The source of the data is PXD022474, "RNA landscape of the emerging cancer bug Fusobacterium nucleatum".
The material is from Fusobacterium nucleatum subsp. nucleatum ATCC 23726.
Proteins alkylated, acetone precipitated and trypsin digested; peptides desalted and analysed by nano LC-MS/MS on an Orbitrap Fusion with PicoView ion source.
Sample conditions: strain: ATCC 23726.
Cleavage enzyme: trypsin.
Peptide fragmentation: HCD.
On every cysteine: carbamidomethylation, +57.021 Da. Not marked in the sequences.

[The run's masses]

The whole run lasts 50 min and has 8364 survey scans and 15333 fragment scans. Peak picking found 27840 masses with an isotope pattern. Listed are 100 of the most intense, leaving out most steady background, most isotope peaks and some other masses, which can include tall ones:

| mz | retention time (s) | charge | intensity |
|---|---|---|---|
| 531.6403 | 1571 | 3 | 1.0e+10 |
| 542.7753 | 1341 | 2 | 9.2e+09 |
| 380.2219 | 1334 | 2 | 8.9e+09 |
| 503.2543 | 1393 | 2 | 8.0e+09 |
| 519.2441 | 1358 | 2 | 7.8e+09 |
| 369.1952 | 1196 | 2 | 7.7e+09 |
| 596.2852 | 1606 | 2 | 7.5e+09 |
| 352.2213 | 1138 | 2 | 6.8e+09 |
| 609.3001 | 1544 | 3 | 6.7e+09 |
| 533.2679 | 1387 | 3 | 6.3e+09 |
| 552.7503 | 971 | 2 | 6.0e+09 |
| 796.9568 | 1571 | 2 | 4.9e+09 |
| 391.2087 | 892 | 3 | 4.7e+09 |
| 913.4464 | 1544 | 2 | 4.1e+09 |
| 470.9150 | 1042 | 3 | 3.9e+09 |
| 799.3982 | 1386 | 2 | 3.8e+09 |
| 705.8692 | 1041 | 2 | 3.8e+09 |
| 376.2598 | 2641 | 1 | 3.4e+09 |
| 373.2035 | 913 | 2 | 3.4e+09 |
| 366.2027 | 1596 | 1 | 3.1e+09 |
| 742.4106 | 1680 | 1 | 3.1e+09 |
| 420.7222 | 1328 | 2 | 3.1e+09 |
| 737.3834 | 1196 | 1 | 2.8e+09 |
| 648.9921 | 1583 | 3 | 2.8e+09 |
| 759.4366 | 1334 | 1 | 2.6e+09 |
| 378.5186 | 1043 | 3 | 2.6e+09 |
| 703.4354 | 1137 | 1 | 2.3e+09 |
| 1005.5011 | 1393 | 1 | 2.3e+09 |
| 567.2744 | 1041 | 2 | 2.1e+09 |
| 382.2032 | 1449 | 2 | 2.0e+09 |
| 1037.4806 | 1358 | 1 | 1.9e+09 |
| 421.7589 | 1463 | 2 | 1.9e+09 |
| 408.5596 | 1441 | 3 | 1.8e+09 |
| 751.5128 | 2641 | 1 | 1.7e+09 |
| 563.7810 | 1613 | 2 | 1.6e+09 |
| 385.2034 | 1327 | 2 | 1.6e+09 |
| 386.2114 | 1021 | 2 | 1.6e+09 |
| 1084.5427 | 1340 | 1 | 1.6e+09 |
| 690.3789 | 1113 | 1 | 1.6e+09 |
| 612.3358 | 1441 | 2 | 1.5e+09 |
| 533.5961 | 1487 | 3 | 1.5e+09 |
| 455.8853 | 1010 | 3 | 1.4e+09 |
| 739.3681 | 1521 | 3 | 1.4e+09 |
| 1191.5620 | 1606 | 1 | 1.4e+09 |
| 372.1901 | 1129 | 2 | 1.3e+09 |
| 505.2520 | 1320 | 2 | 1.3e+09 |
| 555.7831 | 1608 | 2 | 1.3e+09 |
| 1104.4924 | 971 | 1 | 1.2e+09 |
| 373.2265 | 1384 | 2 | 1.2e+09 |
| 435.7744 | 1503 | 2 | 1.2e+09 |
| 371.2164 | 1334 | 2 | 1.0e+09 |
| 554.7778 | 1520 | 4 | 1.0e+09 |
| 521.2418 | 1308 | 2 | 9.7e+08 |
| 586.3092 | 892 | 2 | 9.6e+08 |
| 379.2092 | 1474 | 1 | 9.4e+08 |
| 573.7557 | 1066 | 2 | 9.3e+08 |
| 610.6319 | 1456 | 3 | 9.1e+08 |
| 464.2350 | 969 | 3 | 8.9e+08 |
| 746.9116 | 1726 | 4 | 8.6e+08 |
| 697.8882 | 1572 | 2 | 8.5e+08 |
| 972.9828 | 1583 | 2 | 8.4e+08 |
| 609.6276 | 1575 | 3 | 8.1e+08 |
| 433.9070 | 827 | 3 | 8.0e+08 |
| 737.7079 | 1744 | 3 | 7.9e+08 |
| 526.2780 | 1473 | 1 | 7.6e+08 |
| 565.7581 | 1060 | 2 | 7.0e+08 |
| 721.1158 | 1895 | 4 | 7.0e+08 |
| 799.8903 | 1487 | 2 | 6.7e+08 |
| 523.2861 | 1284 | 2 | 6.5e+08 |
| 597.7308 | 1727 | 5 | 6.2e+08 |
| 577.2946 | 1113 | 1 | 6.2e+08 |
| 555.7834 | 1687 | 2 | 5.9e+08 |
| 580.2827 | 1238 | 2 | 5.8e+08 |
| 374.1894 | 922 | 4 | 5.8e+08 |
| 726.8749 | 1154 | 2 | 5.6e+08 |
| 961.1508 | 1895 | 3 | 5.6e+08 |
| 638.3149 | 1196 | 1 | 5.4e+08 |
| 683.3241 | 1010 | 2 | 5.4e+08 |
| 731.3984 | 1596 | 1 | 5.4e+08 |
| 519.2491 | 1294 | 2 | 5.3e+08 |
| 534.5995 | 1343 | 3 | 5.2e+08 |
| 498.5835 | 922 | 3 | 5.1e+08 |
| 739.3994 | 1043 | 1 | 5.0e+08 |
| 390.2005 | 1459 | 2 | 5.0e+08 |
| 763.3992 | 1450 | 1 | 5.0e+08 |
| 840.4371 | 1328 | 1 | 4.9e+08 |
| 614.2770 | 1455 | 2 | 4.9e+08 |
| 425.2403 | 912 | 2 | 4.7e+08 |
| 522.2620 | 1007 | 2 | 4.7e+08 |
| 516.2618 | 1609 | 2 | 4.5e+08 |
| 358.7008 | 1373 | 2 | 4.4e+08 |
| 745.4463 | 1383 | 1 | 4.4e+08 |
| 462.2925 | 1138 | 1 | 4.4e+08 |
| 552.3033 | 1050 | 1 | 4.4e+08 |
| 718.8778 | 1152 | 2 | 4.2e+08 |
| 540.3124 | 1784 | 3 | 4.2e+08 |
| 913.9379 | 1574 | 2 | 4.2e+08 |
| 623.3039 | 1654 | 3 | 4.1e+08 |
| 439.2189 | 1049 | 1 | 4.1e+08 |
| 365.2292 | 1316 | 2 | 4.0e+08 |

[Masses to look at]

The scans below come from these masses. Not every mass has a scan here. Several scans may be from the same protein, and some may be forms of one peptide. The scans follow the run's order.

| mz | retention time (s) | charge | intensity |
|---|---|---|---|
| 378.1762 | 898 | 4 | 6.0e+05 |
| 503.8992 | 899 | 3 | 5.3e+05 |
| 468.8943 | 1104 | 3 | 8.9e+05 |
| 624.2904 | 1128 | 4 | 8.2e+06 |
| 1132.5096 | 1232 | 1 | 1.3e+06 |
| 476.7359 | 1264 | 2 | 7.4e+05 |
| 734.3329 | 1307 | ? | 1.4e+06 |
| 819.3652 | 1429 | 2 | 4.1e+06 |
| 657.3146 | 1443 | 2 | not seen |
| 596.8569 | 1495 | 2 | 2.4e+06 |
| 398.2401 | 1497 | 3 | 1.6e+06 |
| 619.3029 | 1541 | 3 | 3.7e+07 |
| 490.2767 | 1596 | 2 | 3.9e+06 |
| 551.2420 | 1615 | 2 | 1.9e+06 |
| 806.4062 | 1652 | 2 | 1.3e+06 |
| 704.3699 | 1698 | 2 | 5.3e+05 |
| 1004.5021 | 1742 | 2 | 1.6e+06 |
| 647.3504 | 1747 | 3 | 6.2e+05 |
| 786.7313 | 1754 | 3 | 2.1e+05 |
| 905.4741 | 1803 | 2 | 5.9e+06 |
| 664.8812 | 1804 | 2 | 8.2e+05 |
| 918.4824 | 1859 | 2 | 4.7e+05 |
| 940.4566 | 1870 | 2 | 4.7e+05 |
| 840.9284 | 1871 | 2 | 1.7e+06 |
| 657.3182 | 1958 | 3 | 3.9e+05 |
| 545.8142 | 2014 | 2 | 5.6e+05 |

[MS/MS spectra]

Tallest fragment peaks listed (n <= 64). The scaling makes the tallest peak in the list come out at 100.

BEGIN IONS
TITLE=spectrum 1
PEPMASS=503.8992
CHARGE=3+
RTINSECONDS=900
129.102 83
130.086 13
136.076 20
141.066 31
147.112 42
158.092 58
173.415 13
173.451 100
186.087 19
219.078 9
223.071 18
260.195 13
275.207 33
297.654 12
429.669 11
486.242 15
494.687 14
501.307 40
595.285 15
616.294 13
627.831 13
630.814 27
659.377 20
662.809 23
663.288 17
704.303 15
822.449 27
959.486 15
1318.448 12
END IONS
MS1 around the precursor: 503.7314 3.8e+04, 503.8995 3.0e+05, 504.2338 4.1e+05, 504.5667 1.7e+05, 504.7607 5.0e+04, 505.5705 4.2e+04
Peak identities: 129.102 -> y1-H2O, 130.086 -> y1-NH3, 136.076 -> immonium Y, 147.112 -> y1, 158.092 -> a2, 186.087 -> b2, 275.207 -> y2, 501.307 -> y4, 659.377 -> y6, 662.809 -> y11 2+, 822.449 -> y7, 959.486 -> y8
Possible sequences: {"NAAM(+15.99)M(+15.99)HYSAPEKK": "near certain, 99%"}
Source protein: Creatinase (HMPREF0397_1178, D5RD93)

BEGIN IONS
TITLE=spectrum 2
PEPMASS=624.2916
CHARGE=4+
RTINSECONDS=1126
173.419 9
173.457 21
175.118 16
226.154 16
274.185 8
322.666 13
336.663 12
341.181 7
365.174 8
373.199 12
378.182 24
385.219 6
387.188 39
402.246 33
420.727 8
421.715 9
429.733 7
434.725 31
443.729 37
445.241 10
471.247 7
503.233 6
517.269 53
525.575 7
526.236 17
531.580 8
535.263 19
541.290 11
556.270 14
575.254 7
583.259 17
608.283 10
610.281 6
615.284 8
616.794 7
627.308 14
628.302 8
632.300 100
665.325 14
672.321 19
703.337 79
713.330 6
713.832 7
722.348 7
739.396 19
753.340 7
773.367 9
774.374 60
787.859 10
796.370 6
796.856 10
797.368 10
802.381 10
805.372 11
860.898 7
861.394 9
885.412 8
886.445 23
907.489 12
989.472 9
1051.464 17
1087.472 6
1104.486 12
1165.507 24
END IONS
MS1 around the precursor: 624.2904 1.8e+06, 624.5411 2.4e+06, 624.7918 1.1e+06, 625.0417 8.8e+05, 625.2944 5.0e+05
Peak identities: 175.118 -> y1, 226.154 -> internal PK, 274.185 -> y2, 336.663 -> b5 2+, 341.181 -> internal PKD, 378.182 -> b6-H2O 2+, 385.219 -> y3-NH3, 387.188 -> b6 2+, 402.246 -> y3, 517.269 -> y4, 525.575 -> y14 3+, 526.236 -> b8 2+, 531.580 -> b13 3+, 535.263 -> b4, 556.270 -> internal PKDSQ, 583.259 -> b9 2+, 608.283 -> y16 3+, 615.284 -> y5-NH3, 616.794 -> y11 2+, 627.308 -> internal PKDSQA, 632.300 -> y5, 665.325 -> y12 2+, 672.321 -> b5, 703.337 -> y6, 713.330 -> y13-H2O 2+, 713.832 -> y13-NH3 2+, 722.348 -> y13 2+, 753.340 -> b12 2+, 773.367 -> b6, 774.374 -> y7, 787.859 -> y14 2+, 796.856 -> b13 2+, 860.898 -> b14 2+, 861.394 -> y15 2+, 885.412 -> y8-NH3, 989.472 -> y9, 1051.464 -> b8, 1087.472 -> y10-NH3, 1104.486 -> y10, 1165.507 -> b9
Possible sequences: {"TRNYHTFMNPKDSQAADDQVR": "likely, 75%", "other": "long shot, 25%"}

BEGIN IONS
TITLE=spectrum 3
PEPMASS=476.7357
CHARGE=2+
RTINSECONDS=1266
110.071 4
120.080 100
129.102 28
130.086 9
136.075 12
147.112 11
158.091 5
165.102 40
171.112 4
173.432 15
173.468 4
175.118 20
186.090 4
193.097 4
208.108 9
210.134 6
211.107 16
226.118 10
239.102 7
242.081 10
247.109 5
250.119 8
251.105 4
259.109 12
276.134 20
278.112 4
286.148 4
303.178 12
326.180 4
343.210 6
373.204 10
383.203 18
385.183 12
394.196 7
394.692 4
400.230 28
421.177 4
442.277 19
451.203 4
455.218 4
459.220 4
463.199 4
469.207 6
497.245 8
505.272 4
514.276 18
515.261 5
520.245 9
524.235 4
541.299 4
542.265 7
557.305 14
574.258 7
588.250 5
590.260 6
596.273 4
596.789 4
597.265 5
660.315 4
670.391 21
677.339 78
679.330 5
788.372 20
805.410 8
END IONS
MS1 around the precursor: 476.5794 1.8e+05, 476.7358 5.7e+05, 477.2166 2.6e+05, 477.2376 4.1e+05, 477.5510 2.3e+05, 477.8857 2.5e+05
Peak identities: 120.080 -> immonium F, 136.075 -> immonium Y, 158.091 -> y1-NH3, 175.118 -> y1, 226.118 -> internal PQ, 250.119 -> internal YN-CO, 259.109 -> b2-NH3, 276.134 -> b2, 278.112 -> internal YN, 286.148 -> y2-NH3, 303.178 -> y2, 383.203 -> y3-NH3, 394.692 -> y6-NH3 2+, 400.230 -> y3, 497.245 -> y4-NH3, 514.276 -> y4, 660.315 -> y5-NH3, 677.339 -> y5, 788.372 -> y6-NH3
Possible sequences: {"FQYNPQR": "near certain, 99%"}
Source protein: Creatinase (HMPREF0397_1178, D5RD93)

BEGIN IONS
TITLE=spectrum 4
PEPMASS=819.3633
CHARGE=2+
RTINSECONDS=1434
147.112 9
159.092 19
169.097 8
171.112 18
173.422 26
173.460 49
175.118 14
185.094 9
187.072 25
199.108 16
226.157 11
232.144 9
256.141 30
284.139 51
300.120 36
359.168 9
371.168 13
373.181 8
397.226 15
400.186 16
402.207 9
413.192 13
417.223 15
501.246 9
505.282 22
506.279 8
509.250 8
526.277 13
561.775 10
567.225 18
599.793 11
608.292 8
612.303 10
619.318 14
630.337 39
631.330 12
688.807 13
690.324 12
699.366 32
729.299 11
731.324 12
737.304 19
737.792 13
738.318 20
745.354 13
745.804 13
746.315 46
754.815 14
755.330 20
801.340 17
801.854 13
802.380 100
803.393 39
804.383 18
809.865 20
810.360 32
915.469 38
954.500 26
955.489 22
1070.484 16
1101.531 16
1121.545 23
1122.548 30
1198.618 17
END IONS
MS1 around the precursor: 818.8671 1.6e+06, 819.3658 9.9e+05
Peak identities: -
Possible sequences: unknown

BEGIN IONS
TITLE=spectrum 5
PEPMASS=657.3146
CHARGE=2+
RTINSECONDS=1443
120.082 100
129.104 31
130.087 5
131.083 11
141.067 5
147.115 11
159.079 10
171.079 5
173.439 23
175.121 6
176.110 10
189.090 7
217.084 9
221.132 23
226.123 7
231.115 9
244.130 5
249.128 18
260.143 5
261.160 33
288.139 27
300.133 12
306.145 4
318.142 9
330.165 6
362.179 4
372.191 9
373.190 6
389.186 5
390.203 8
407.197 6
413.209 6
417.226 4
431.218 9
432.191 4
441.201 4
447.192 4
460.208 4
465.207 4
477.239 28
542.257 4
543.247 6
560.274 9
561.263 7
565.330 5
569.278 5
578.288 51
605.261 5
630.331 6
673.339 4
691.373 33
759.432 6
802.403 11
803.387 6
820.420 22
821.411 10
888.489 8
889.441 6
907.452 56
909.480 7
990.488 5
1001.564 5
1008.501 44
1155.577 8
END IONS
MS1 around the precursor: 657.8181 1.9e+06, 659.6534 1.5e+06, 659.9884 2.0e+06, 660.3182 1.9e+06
Peak identities: 120.082 -> immonium F, 129.104 -> y1-H2O, 130.087 -> y1-NH3, 131.083 -> a2, 141.067 -> b2-H2O, 147.115 -> y1, 159.079 -> b2, 171.079 -> internal TS-H2O, 189.090 -> internal TS, 217.084 -> internal SE, 221.132 -> internal TF-CO, 231.115 -> internal TF-H2O, 244.130 -> y2-NH3, 249.128 -> internal TF, 261.160 -> y2, 288.139 -> b3-H2O, 306.145 -> b3, 372.191 -> y3-H2O, 389.186 -> b4-H2O, 390.203 -> y3, 407.197 -> b4, 431.218 -> internal TSEI, 460.208 -> y4-NH3, 465.207 -> internal FTSE, 477.239 -> y4, 560.274 -> y5-H2O, 561.263 -> y5-NH3, 569.278 -> y10-H2O 2+, 578.288 -> y5, 605.261 -> b6-H2O, 691.373 -> y6, 802.403 -> y7-H2O, 803.387 -> y7-NH3, 820.420 -> y7, 889.441 -> y8-H2O, 907.452 -> y8, 990.488 -> y9-H2O, 1008.501 -> y9, 1155.577 -> y10
Possible sequences: {"GTFTSEITSENK": "near certain, 99%"}
Source protein: Uncharacterized protein (HMPREF0397_0003, D5R9W8)

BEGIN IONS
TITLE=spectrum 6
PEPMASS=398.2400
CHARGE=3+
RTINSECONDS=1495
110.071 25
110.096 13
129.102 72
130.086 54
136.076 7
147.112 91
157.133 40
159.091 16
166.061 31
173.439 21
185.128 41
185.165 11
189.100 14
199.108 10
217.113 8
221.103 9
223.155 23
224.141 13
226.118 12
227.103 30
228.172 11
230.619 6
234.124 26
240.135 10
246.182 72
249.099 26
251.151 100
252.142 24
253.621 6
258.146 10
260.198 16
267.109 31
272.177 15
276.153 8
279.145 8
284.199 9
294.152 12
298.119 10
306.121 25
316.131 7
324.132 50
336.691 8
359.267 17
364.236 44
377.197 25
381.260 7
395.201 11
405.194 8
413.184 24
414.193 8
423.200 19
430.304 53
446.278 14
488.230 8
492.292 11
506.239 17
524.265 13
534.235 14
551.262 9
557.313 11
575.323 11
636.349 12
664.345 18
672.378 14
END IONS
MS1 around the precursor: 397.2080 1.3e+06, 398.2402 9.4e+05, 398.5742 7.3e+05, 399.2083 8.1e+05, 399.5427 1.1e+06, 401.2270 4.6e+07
Peak identities: 110.071 -> immonium H, 129.102 -> y1-H2O, 130.086 -> y1-NH3, 147.112 -> y1, 223.155 -> a2, 228.172 -> y2-H2O, 246.182 -> y2, 251.151 -> b2, 284.199 -> internal VAI, 359.267 -> y3, 364.236 -> b3, 430.304 -> y4, 492.292 -> b4, 636.349 -> a6, 664.345 -> b6
Possible sequences: {"IHIQDGVAIVK": "near certain, 99%"}
Source protein: Creatinase (HMPREF0397_1178, D5RD93)

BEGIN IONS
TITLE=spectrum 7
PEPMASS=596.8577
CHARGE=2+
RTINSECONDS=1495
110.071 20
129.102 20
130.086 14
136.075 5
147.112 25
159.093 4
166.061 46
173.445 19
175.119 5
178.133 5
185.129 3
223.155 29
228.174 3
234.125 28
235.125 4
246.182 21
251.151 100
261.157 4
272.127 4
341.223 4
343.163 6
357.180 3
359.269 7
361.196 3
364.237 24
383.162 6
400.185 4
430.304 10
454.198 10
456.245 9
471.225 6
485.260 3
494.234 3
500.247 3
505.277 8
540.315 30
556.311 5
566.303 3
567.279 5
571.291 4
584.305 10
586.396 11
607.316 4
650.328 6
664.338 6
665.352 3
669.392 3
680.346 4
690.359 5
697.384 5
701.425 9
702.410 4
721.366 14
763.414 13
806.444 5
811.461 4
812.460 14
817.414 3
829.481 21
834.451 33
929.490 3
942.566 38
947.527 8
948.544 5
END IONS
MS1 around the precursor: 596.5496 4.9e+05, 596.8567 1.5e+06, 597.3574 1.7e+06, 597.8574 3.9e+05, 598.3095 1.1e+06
Same neutral mass as scan 6, in a different charge state and at about the same time. The peaks in common include scan 6's b2, b3, b6, y1, y2, y3 and y4.
Peak identities: 110.071 -> immonium H, 129.102 -> y1-H2O, 130.086 -> y1-NH3, 147.112 -> y1, 185.129 -> internal AI, 223.155 -> a2, 246.182 -> y2, 251.151 -> b2, 272.127 -> internal DGV, 343.163 -> internal DGVA, 357.180 -> internal IQD, 359.269 -> y3, 364.237 -> b3, 400.185 -> internal QDGV, 430.304 -> y4, 494.234 -> internal HIQD, 540.315 -> y10 2+, 586.396 -> y6, 607.316 -> b5, 664.338 -> b6, 701.425 -> y7, 763.414 -> b7, 811.461 -> y8-H2O, 812.460 -> y8-NH3, 817.414 -> b8-NH3, 829.481 -> y8, 834.451 -> b8, 942.566 -> y9, 947.527 -> b9
Possible sequences: {"IHIQDGVAIVK": "near certain, 99%"}
Source protein: Creatinase (HMPREF0397_1178, D5RD93)

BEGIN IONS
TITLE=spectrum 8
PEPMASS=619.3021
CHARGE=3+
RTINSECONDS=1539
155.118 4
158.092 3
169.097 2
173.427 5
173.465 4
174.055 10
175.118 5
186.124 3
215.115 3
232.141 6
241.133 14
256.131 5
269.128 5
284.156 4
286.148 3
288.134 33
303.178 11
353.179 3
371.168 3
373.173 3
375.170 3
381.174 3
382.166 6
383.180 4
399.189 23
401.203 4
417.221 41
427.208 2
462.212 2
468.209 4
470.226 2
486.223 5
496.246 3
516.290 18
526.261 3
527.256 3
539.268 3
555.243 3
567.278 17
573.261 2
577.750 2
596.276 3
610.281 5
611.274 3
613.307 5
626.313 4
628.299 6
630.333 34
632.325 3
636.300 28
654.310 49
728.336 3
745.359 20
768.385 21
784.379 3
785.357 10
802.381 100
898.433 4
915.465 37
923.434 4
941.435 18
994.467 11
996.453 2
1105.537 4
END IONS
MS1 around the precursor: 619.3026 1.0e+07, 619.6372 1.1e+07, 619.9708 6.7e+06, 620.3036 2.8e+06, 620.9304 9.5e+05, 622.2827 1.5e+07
Peak identities: 158.092 -> y1-NH3, 175.118 -> y1, 215.115 -> y2-NH3, 232.141 -> y2, 286.148 -> y3-NH3, 303.178 -> y3, 373.173 -> b3, 417.221 -> y4, 462.212 -> b8-H2O 2+, 470.226 -> b4, 516.290 -> y5, 630.333 -> y6, 728.336 -> y7-NH3, 745.359 -> y7, 785.357 -> y8-NH3, 802.381 -> y8, 898.433 -> y9-NH3, 915.465 -> y9, 923.434 -> b8-H2O, 941.435 -> b8
Possible sequences: {"KEDPTSPWLGDNVNAGR": "likely, 75%", "other": "long shot, 25%"}

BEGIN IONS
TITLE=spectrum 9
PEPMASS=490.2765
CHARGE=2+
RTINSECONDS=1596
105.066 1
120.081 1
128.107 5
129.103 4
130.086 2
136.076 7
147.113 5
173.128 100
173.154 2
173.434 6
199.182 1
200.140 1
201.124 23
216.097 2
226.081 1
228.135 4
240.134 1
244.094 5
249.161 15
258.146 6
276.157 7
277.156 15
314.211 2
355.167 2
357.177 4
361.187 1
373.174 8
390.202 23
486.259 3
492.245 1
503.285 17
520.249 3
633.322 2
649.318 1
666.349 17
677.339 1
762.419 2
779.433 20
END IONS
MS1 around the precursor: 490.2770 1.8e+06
Peak identities: 129.103 -> y1-H2O, 130.086 -> y1-NH3, 136.076 -> immonium Y, 147.113 -> y1, 173.128 -> a2, 200.140 -> internal IN-CO, 201.124 -> b2, 216.097 -> internal NE-CO, 226.081 -> internal NE-H2O, 228.135 -> internal IN, 244.094 -> internal NE, 249.161 -> internal LY-CO, 258.146 -> y2-H2O, 276.157 -> y2, 277.156 -> internal LY, 314.211 -> b3, 357.177 -> internal INE, 373.174 -> y3-NH3, 390.202 -> y3, 486.259 -> y4-NH3, 503.285 -> y4, 649.318 -> y5-NH3, 666.349 -> y5, 762.419 -> y6-NH3, 779.433 -> y6
Possible sequences: {"SILYINEK": "near certain, 99%"}
Source protein: Creatinase (HMPREF0397_1178, D5RD93)

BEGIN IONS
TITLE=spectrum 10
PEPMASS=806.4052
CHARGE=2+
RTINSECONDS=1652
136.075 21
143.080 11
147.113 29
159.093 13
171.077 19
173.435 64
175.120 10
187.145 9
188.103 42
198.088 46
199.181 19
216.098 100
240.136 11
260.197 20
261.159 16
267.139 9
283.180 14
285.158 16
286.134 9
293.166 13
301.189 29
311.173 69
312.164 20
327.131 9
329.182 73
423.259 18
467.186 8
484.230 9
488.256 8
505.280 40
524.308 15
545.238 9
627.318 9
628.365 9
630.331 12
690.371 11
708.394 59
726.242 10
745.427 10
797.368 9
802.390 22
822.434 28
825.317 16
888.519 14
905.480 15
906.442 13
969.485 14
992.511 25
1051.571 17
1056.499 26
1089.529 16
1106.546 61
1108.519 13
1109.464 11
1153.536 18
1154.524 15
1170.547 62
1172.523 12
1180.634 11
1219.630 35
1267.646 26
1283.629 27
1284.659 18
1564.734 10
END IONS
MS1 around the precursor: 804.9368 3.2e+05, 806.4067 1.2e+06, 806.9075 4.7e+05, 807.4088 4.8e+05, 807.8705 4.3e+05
Peak identities: 136.075 -> immonium Y, 147.113 -> y1, 188.103 -> a2, 198.088 -> b2-H2O, 216.098 -> b2, 260.197 -> y2, 301.189 -> a3, 311.173 -> b3-H2O, 329.182 -> b3, 423.259 -> y3, 524.308 -> y4, 708.394 -> y6, 822.434 -> y7, 992.511 -> y9-CH4SO, 1056.499 -> y9, 1106.546 -> y10-CH4SO, 1170.547 -> y10, 1172.523 -> b11-NH3, 1219.630 -> y11-CH4SO, 1283.629 -> y11
Possible sequences: {"NTLINSM(+15.99)NPSTYLK": "near certain, 99%"}
Source protein: Creatinase (HMPREF0397_1178, D5RD93)

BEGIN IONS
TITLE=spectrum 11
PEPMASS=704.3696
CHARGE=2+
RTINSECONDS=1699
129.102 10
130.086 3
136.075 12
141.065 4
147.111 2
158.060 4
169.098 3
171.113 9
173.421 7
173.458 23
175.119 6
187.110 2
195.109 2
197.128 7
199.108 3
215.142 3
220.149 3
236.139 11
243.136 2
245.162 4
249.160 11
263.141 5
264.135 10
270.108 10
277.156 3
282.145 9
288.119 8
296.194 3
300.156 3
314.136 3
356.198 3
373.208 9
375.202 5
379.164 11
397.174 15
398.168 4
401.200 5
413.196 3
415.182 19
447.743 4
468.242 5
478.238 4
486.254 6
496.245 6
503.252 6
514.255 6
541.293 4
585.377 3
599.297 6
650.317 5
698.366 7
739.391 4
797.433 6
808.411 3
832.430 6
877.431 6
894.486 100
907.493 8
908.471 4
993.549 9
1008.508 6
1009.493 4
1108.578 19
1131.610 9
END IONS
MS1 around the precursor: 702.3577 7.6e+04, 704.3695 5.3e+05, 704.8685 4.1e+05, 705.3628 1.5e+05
Peak identities: 129.102 -> y1-H2O, 130.086 -> y1-NH3, 147.111 -> y1, 171.113 -> b2, 282.145 -> b3-H2O, 300.156 -> b3, 397.174 -> b4-H2O, 415.182 -> b4, 447.743 -> y7 2+, 486.254 -> a5, 496.245 -> b5-H2O, 514.255 -> b5, 894.486 -> y7, 993.549 -> y8, 1108.578 -> y9
Possible sequences: {"LGEDVNMNKFLK": "very likely, 90%"}
Source protein: 3-dehydroquinate synthase (aroB, A0AAX3MFF5)

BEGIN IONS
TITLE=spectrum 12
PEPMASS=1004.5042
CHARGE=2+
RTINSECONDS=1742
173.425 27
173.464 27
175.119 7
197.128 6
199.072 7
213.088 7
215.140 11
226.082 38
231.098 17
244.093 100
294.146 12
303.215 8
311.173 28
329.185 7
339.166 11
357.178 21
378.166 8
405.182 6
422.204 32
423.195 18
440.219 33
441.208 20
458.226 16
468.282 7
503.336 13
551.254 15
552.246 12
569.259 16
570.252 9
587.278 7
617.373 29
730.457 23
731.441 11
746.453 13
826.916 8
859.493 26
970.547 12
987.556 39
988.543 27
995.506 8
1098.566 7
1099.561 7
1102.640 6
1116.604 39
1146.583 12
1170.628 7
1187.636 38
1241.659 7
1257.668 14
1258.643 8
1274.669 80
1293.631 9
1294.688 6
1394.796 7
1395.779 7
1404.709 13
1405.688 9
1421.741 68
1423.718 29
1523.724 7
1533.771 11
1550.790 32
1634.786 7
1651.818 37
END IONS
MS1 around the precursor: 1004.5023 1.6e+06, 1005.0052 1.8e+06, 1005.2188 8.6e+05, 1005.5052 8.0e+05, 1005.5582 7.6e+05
Peak identities: 197.128 -> internal IT-H2O, 213.088 -> internal TE-H2O, 215.140 -> internal IT, 226.082 -> b2-H2O, 231.098 -> internal TE, 244.093 -> b2, 303.215 -> y2, 329.185 -> a3, 339.166 -> b3-H2O, 357.178 -> b3, 378.166 -> internal TEF, 440.219 -> b4-H2O, 458.226 -> b4, 503.336 -> y4, 569.259 -> b5-H2O, 617.373 -> y5, 730.457 -> y6, 859.493 -> y7, 970.547 -> y8-NH3, 987.556 -> y8, 995.506 -> precursor-H2O 2+, 1116.604 -> y9, 1170.628 -> y10-NH3, 1187.636 -> y10, 1274.669 -> y11, 1404.709 -> y12-NH3, 1421.741 -> y12, 1533.771 -> y13-NH3, 1550.790 -> y13, 1634.786 -> y14-NH3, 1651.818 -> y14
Possible sequences: {"ENITEFSAEQEINSLRK": "near certain, 99%"}
Source protein: Creatinase (HMPREF0397_1178, D5RD93)

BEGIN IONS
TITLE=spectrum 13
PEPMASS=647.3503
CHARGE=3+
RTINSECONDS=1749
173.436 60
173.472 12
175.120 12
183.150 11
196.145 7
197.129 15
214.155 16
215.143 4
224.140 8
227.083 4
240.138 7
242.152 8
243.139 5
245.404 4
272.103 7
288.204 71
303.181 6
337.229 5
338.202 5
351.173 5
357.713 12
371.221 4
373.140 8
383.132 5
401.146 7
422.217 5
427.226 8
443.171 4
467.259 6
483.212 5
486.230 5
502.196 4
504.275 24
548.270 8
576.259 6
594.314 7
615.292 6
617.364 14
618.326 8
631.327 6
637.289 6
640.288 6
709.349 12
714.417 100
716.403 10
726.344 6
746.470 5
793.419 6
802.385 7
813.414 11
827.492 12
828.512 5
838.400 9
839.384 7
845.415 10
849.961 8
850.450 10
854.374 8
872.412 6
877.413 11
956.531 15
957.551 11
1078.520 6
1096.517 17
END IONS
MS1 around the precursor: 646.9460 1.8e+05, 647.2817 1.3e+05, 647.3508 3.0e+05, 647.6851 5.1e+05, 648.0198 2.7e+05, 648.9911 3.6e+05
Peak identities: 175.120 -> y1, 214.155 -> a2, 224.140 -> b2-H2O, 242.152 -> b2, 288.204 -> y2, 337.229 -> b3-H2O, 338.202 -> b3-NH3, 357.713 -> y6 2+, 467.259 -> b4-NH3, 504.275 -> y4, 548.270 -> b9-H2O 2+, 594.314 -> b5-H2O, 617.364 -> y5, 709.349 -> b6-H2O, 714.417 -> y6, 793.419 -> y13 2+, 827.492 -> y7, 838.400 -> b7-H2O, 839.384 -> b7-NH3, 849.961 -> y14 2+, 956.531 -> y8, 1096.517 -> b9-NH3
Possible sequences: {"QLLEQDEKELPITDLR": "near certain, 99%"}
Source protein: UDP-N-acetylglucosamine 4,6-dehydratase (pseB, D5RFG3)

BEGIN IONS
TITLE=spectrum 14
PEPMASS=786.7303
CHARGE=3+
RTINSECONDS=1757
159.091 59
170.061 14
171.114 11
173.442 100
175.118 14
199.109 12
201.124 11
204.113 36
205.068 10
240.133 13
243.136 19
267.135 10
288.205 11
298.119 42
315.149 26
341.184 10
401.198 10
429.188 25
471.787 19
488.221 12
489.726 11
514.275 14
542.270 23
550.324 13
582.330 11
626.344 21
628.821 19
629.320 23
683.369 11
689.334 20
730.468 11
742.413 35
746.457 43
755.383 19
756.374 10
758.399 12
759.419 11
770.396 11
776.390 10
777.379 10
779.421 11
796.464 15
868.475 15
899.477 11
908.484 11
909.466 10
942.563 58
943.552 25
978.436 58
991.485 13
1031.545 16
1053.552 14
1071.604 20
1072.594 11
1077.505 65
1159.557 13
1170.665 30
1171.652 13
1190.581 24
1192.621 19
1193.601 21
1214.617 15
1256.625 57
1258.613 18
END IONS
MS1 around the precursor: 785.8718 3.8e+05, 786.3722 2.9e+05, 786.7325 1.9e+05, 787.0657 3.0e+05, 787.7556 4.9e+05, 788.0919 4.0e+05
Peak identities: 175.118 -> y1, 243.136 -> b2, 288.205 -> y2, 626.344 -> y6, 628.821 -> y12 2+, 629.320 -> y12 2+ M+1, 755.383 -> y7, 758.399 -> b7, 868.475 -> y8, 1031.545 -> y9, 1192.621 -> b12-CH4SO, 1256.625 -> b12
Possible sequences: {"LEVGM(+15.99)IVTNEPGAYIEGSHGIR": "very likely, 90%"}
Source protein: Creatinase (HMPREF0397_1178, D5RD93)

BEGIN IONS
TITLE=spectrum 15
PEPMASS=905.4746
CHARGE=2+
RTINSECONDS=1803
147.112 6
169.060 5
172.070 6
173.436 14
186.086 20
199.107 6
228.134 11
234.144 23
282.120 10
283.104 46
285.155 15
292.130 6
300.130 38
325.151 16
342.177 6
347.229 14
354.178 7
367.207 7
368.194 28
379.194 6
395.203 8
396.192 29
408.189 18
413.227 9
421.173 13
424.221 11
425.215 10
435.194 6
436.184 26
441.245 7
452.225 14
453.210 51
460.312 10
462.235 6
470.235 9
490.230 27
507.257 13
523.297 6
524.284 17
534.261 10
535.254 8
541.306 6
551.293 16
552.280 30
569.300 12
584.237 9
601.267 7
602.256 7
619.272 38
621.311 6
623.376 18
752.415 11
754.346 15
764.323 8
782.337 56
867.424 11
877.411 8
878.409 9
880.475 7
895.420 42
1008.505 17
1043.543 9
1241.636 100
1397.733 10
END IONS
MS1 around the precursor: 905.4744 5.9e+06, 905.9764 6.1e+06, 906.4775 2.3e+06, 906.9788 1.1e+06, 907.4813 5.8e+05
Peak identities: 147.112 -> y1, 169.060 -> b2-NH3, 172.070 -> internal GN, 186.086 -> b2, 199.107 -> internal PT, 228.134 -> internal NL, 234.144 -> y2, 282.120 -> b3-H2O, 283.104 -> b3-NH3, 285.155 -> internal GNL, 292.130 -> internal YQ, 300.130 -> b3, 342.177 -> internal GNLG, 347.229 -> y3, 395.203 -> b4-H2O, 396.192 -> b4-NH3, 421.173 -> internal YQE, 452.225 -> b5-H2O, 453.210 -> b5-NH3, 460.312 -> y4, 470.235 -> b5, 490.230 -> internal PTYQ, 541.306 -> a6, 551.293 -> b6-H2O, 552.280 -> b6-NH3, 569.300 -> b6, 584.237 -> internal YQEY, 619.272 -> internal PTYQE, 623.376 -> y5, 752.415 -> y6, 782.337 -> internal PTYQEY, 880.475 -> y7, 1043.543 -> y8, 1241.636 -> y10, 1397.733 -> y12
Possible sequences: {"QGNLGVPTYQEYIISK": "near certain, 99%"}
Source protein: Creatinase (HMPREF0397_1178, D5RD93)

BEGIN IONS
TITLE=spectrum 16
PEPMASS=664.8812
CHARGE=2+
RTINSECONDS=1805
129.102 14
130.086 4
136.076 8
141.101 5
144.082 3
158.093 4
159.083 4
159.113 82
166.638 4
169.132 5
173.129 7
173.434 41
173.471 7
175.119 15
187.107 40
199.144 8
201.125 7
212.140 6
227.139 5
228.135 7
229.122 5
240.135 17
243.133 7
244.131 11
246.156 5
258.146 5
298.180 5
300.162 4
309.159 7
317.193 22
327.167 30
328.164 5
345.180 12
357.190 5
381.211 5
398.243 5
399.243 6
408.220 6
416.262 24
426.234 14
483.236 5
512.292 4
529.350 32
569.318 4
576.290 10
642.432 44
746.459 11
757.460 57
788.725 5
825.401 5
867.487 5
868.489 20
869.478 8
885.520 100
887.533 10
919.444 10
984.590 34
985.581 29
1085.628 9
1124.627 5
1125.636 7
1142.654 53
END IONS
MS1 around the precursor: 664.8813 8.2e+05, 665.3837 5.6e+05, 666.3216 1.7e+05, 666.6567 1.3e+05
Peak identities: 158.093 -> y1-NH3, 159.113 -> a2, 173.129 -> internal TV-CO, 175.119 -> y1, 187.107 -> b2, 201.125 -> internal TV, 228.135 -> internal VQ, 240.135 -> internal VGT-H2O, 244.131 -> b3, 246.156 -> y2, 258.146 -> internal VGT, 300.162 -> y3-NH3, 317.193 -> y3, 327.167 -> b4-H2O, 345.180 -> b4, 399.243 -> y4-NH3, 416.262 -> y4, 426.234 -> b5-H2O, 529.350 -> y5, 642.432 -> y6, 757.460 -> y7, 868.489 -> y8-NH3, 885.520 -> y8, 984.590 -> y9, 1085.628 -> y10, 1124.627 -> y11-H2O, 1125.636 -> y11-NH3, 1142.654 -> y11
Possible sequences: {"SVGTVQDIIVAAR": "near certain, 99%"}
Source protein: SpoIID/LytB domain protein (HMPREF0397_1364, D5RDS9)

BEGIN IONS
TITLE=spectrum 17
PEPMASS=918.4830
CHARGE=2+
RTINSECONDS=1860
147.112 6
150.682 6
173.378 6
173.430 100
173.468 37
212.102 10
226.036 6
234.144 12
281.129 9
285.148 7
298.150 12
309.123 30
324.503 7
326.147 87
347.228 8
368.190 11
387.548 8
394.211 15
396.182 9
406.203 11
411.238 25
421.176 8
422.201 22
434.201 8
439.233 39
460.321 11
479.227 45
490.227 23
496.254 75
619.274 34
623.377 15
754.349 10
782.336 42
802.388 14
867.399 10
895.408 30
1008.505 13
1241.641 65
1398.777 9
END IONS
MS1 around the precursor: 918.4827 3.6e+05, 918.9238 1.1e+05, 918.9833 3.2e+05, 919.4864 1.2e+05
Relative to scan 15, this peptide measures about 26.02 Da heavier. The peaks in common include that scan's y1, y2, y3, y4, y5 and y10. Shifted by that mass: that scan's b2 to 212.102, b3 to 326.147, b5 to 496.254.
Peak identities: 147.112 -> y1, 212.102 -> b2, 234.144 -> y2, 298.150 -> a3, 309.123 -> b3-NH3, 326.147 -> b3, 347.228 -> y3, 411.238 -> a4, 422.201 -> b4-NH3, 439.233 -> b4, 460.321 -> y4, 479.227 -> b5-NH3, 490.227 -> internal PTYQ, 496.254 -> b5, 619.274 -> internal PTYQE, 623.377 -> y5, 782.336 -> internal PTYQEY, 1241.641 -> y10
Possible sequences: {"(+26.02)-QGNLGVPTYQEYIISK": "very likely, 90%"}
Source protein: Creatinase (HMPREF0397_1178, D5RD93)

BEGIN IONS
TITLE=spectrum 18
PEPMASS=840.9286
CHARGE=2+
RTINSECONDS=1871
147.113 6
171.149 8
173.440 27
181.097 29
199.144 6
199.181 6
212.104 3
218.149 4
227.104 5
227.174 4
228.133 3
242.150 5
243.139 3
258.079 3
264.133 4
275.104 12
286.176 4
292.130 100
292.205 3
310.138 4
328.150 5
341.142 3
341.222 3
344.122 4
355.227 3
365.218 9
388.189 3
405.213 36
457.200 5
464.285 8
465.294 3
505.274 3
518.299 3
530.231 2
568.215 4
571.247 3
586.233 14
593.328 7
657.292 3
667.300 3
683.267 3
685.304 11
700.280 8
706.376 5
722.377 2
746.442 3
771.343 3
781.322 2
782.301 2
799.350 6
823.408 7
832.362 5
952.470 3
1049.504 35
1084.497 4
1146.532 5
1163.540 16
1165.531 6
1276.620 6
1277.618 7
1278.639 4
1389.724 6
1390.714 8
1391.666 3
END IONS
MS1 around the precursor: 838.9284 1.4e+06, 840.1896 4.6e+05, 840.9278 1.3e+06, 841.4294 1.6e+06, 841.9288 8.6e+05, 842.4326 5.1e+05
Peak identities: 147.113 -> y1, 199.181 -> internal LI-CO, 212.104 -> internal NP, 218.149 -> y2, 227.104 -> internal PE, 227.174 -> internal LI, 228.133 -> internal IN, 242.150 -> internal QL, 264.133 -> a2, 275.104 -> b2-NH3, 292.130 -> b2, 310.138 -> internal PET-H2O, 328.150 -> internal PET, 365.218 -> y3, 388.189 -> b3-NH3, 405.213 -> b3, 464.285 -> y4, 518.299 -> b4, 586.233 -> internal PETEE, 593.328 -> y5, 685.304 -> internal PETEEV, 722.377 -> y6, 823.408 -> y7, 952.470 -> y8, 1049.504 -> y9, 1146.532 -> y10-NH3, 1163.540 -> y10, 1276.620 -> y11, 1277.618 -> y11 M+1, 1389.724 -> y12
Possible sequences: {"YQLINPETEEVFAK": "near certain, 99%"}
Source protein: Acetate kinase (ackA, Q8RED7)

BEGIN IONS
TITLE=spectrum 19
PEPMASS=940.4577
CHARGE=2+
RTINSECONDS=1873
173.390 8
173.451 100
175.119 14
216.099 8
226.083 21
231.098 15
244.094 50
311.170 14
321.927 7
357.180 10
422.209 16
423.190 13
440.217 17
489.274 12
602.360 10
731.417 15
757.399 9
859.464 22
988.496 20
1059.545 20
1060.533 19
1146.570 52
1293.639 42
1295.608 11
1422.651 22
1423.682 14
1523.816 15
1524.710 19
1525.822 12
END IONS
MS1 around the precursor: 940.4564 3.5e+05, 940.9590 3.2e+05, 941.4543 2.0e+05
Compared with scan 12, this peptide measures about 128.09 Da lighter. The peaks in common include that scan's b2 and b3. Moved by the same mass: scan 12's y2 to 175.119 (y1 here), y5 to 489.274 (y4 here), y6 to 602.360 (y5 here), y7 to 731.417 (y6 here), y8 to 859.464 (y7 here).
Peak identities: 175.119 -> y1, 216.099 -> a2, 226.083 -> b2-H2O, 231.098 -> internal TE, 244.094 -> b2, 357.180 -> b3, 440.217 -> b4-H2O, 489.274 -> y4, 602.360 -> y5, 731.417 -> y6, 859.464 -> y7, 988.496 -> y8, 1059.545 -> y9, 1146.570 -> y10, 1293.639 -> y11
Possible sequences: {"ENITEFSAEQEINSLR": "near certain, 99%"}
Source protein: Creatinase (HMPREF0397_1178, D5RD93)

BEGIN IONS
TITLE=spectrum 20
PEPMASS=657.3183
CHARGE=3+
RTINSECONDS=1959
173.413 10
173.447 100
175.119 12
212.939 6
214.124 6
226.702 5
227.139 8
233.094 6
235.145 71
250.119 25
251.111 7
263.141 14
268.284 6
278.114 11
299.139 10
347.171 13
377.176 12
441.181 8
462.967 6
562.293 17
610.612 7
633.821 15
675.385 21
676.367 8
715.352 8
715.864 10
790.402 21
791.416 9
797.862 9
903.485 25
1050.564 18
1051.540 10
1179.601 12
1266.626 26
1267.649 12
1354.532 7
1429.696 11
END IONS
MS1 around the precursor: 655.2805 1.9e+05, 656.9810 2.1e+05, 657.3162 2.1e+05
Peak identities: 175.119 -> y1, 235.145 -> a2, 250.119 -> internal NY-CO, 263.141 -> b2, 278.114 -> internal NY, 347.171 -> y3, 377.176 -> b3, 562.293 -> y5, 633.821 -> y11 2+, 675.385 -> y6, 715.352 -> y12 2+, 790.402 -> y7, 903.485 -> y8, 1050.564 -> y9, 1179.601 -> y10, 1266.626 -> y11, 1429.696 -> y12
Possible sequences: {"YVNYYSEFLDISKGDR with an M+1 precursor": "near certain, 99%"}
Source protein: AMP-binding enzyme (HMPREF0397_1293, D5RDK8)

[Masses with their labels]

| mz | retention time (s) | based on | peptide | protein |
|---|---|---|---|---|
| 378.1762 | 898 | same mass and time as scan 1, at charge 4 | NAAM(+15.99)M(+15.99)HYSAPEKK | Creatinase (D5RD93) |
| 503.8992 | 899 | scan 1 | NAAM(+15.99)M(+15.99)HYSAPEKK | Creatinase (D5RD93) |
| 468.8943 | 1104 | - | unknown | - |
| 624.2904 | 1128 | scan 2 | TRNYHTFMNPKDSQAADDQVR (uncertain) | - |
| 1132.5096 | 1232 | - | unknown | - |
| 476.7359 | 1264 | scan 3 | FQYNPQR | Creatinase (D5RD93) |
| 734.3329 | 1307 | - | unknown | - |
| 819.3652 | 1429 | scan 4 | unknown | - |
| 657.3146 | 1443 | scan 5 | GTFTSEITSENK | Uncharacterized protein (D5R9W8) |
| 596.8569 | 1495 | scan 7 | IHIQDGVAIVK | Creatinase (D5RD93) |
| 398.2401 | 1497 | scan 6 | IHIQDGVAIVK | Creatinase (D5RD93) |
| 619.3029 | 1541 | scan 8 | KEDPTSPWLGDNVNAGR (uncertain) | - |
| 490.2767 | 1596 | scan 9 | SILYINEK | Creatinase (D5RD93) |
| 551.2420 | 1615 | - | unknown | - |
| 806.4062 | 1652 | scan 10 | NTLINSM(+15.99)NPSTYLK | Creatinase (D5RD93) |
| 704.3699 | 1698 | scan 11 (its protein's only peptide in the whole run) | LGEDVNMNKFLK | aroB (rests on one peptide) |
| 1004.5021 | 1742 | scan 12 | ENITEFSAEQEINSLRK | Creatinase (D5RD93) |
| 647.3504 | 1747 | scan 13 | QLLEQDEKELPITDLR | pseB |
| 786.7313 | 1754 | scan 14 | LEVGM(+15.99)IVTNEPGAYIEGSHGIR | Creatinase (D5RD93) |
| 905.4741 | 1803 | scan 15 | QGNLGVPTYQEYIISK | Creatinase (D5RD93) |
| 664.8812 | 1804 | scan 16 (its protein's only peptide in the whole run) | SVGTVQDIIVAAR | SpoIID/LytB domain protein (D5RDS9) (rests on one peptide) |
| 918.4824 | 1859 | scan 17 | (+26.02)-QGNLGVPTYQEYIISK | Creatinase (D5RD93) |
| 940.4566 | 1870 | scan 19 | ENITEFSAEQEINSLR | Creatinase (D5RD93) |
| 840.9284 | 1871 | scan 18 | YQLINPETEEVFAK | ackA |
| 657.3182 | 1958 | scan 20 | YVNYYSEFLDISKGDR with an M+1 precursor | AMP-binding enzyme (D5RDK8) |
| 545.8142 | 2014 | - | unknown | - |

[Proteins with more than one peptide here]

- Scans 1, 3, 6, 7, 9, 10, 12, 14, 15, 17 and 19: 9 peptides of Creatinase (HMPREF0397_1178, D5RD93). These scans cover residues 88-103, 221-228, 280-293, 307-317, 329-345, 364-376 and 479-507 of its 584 residues.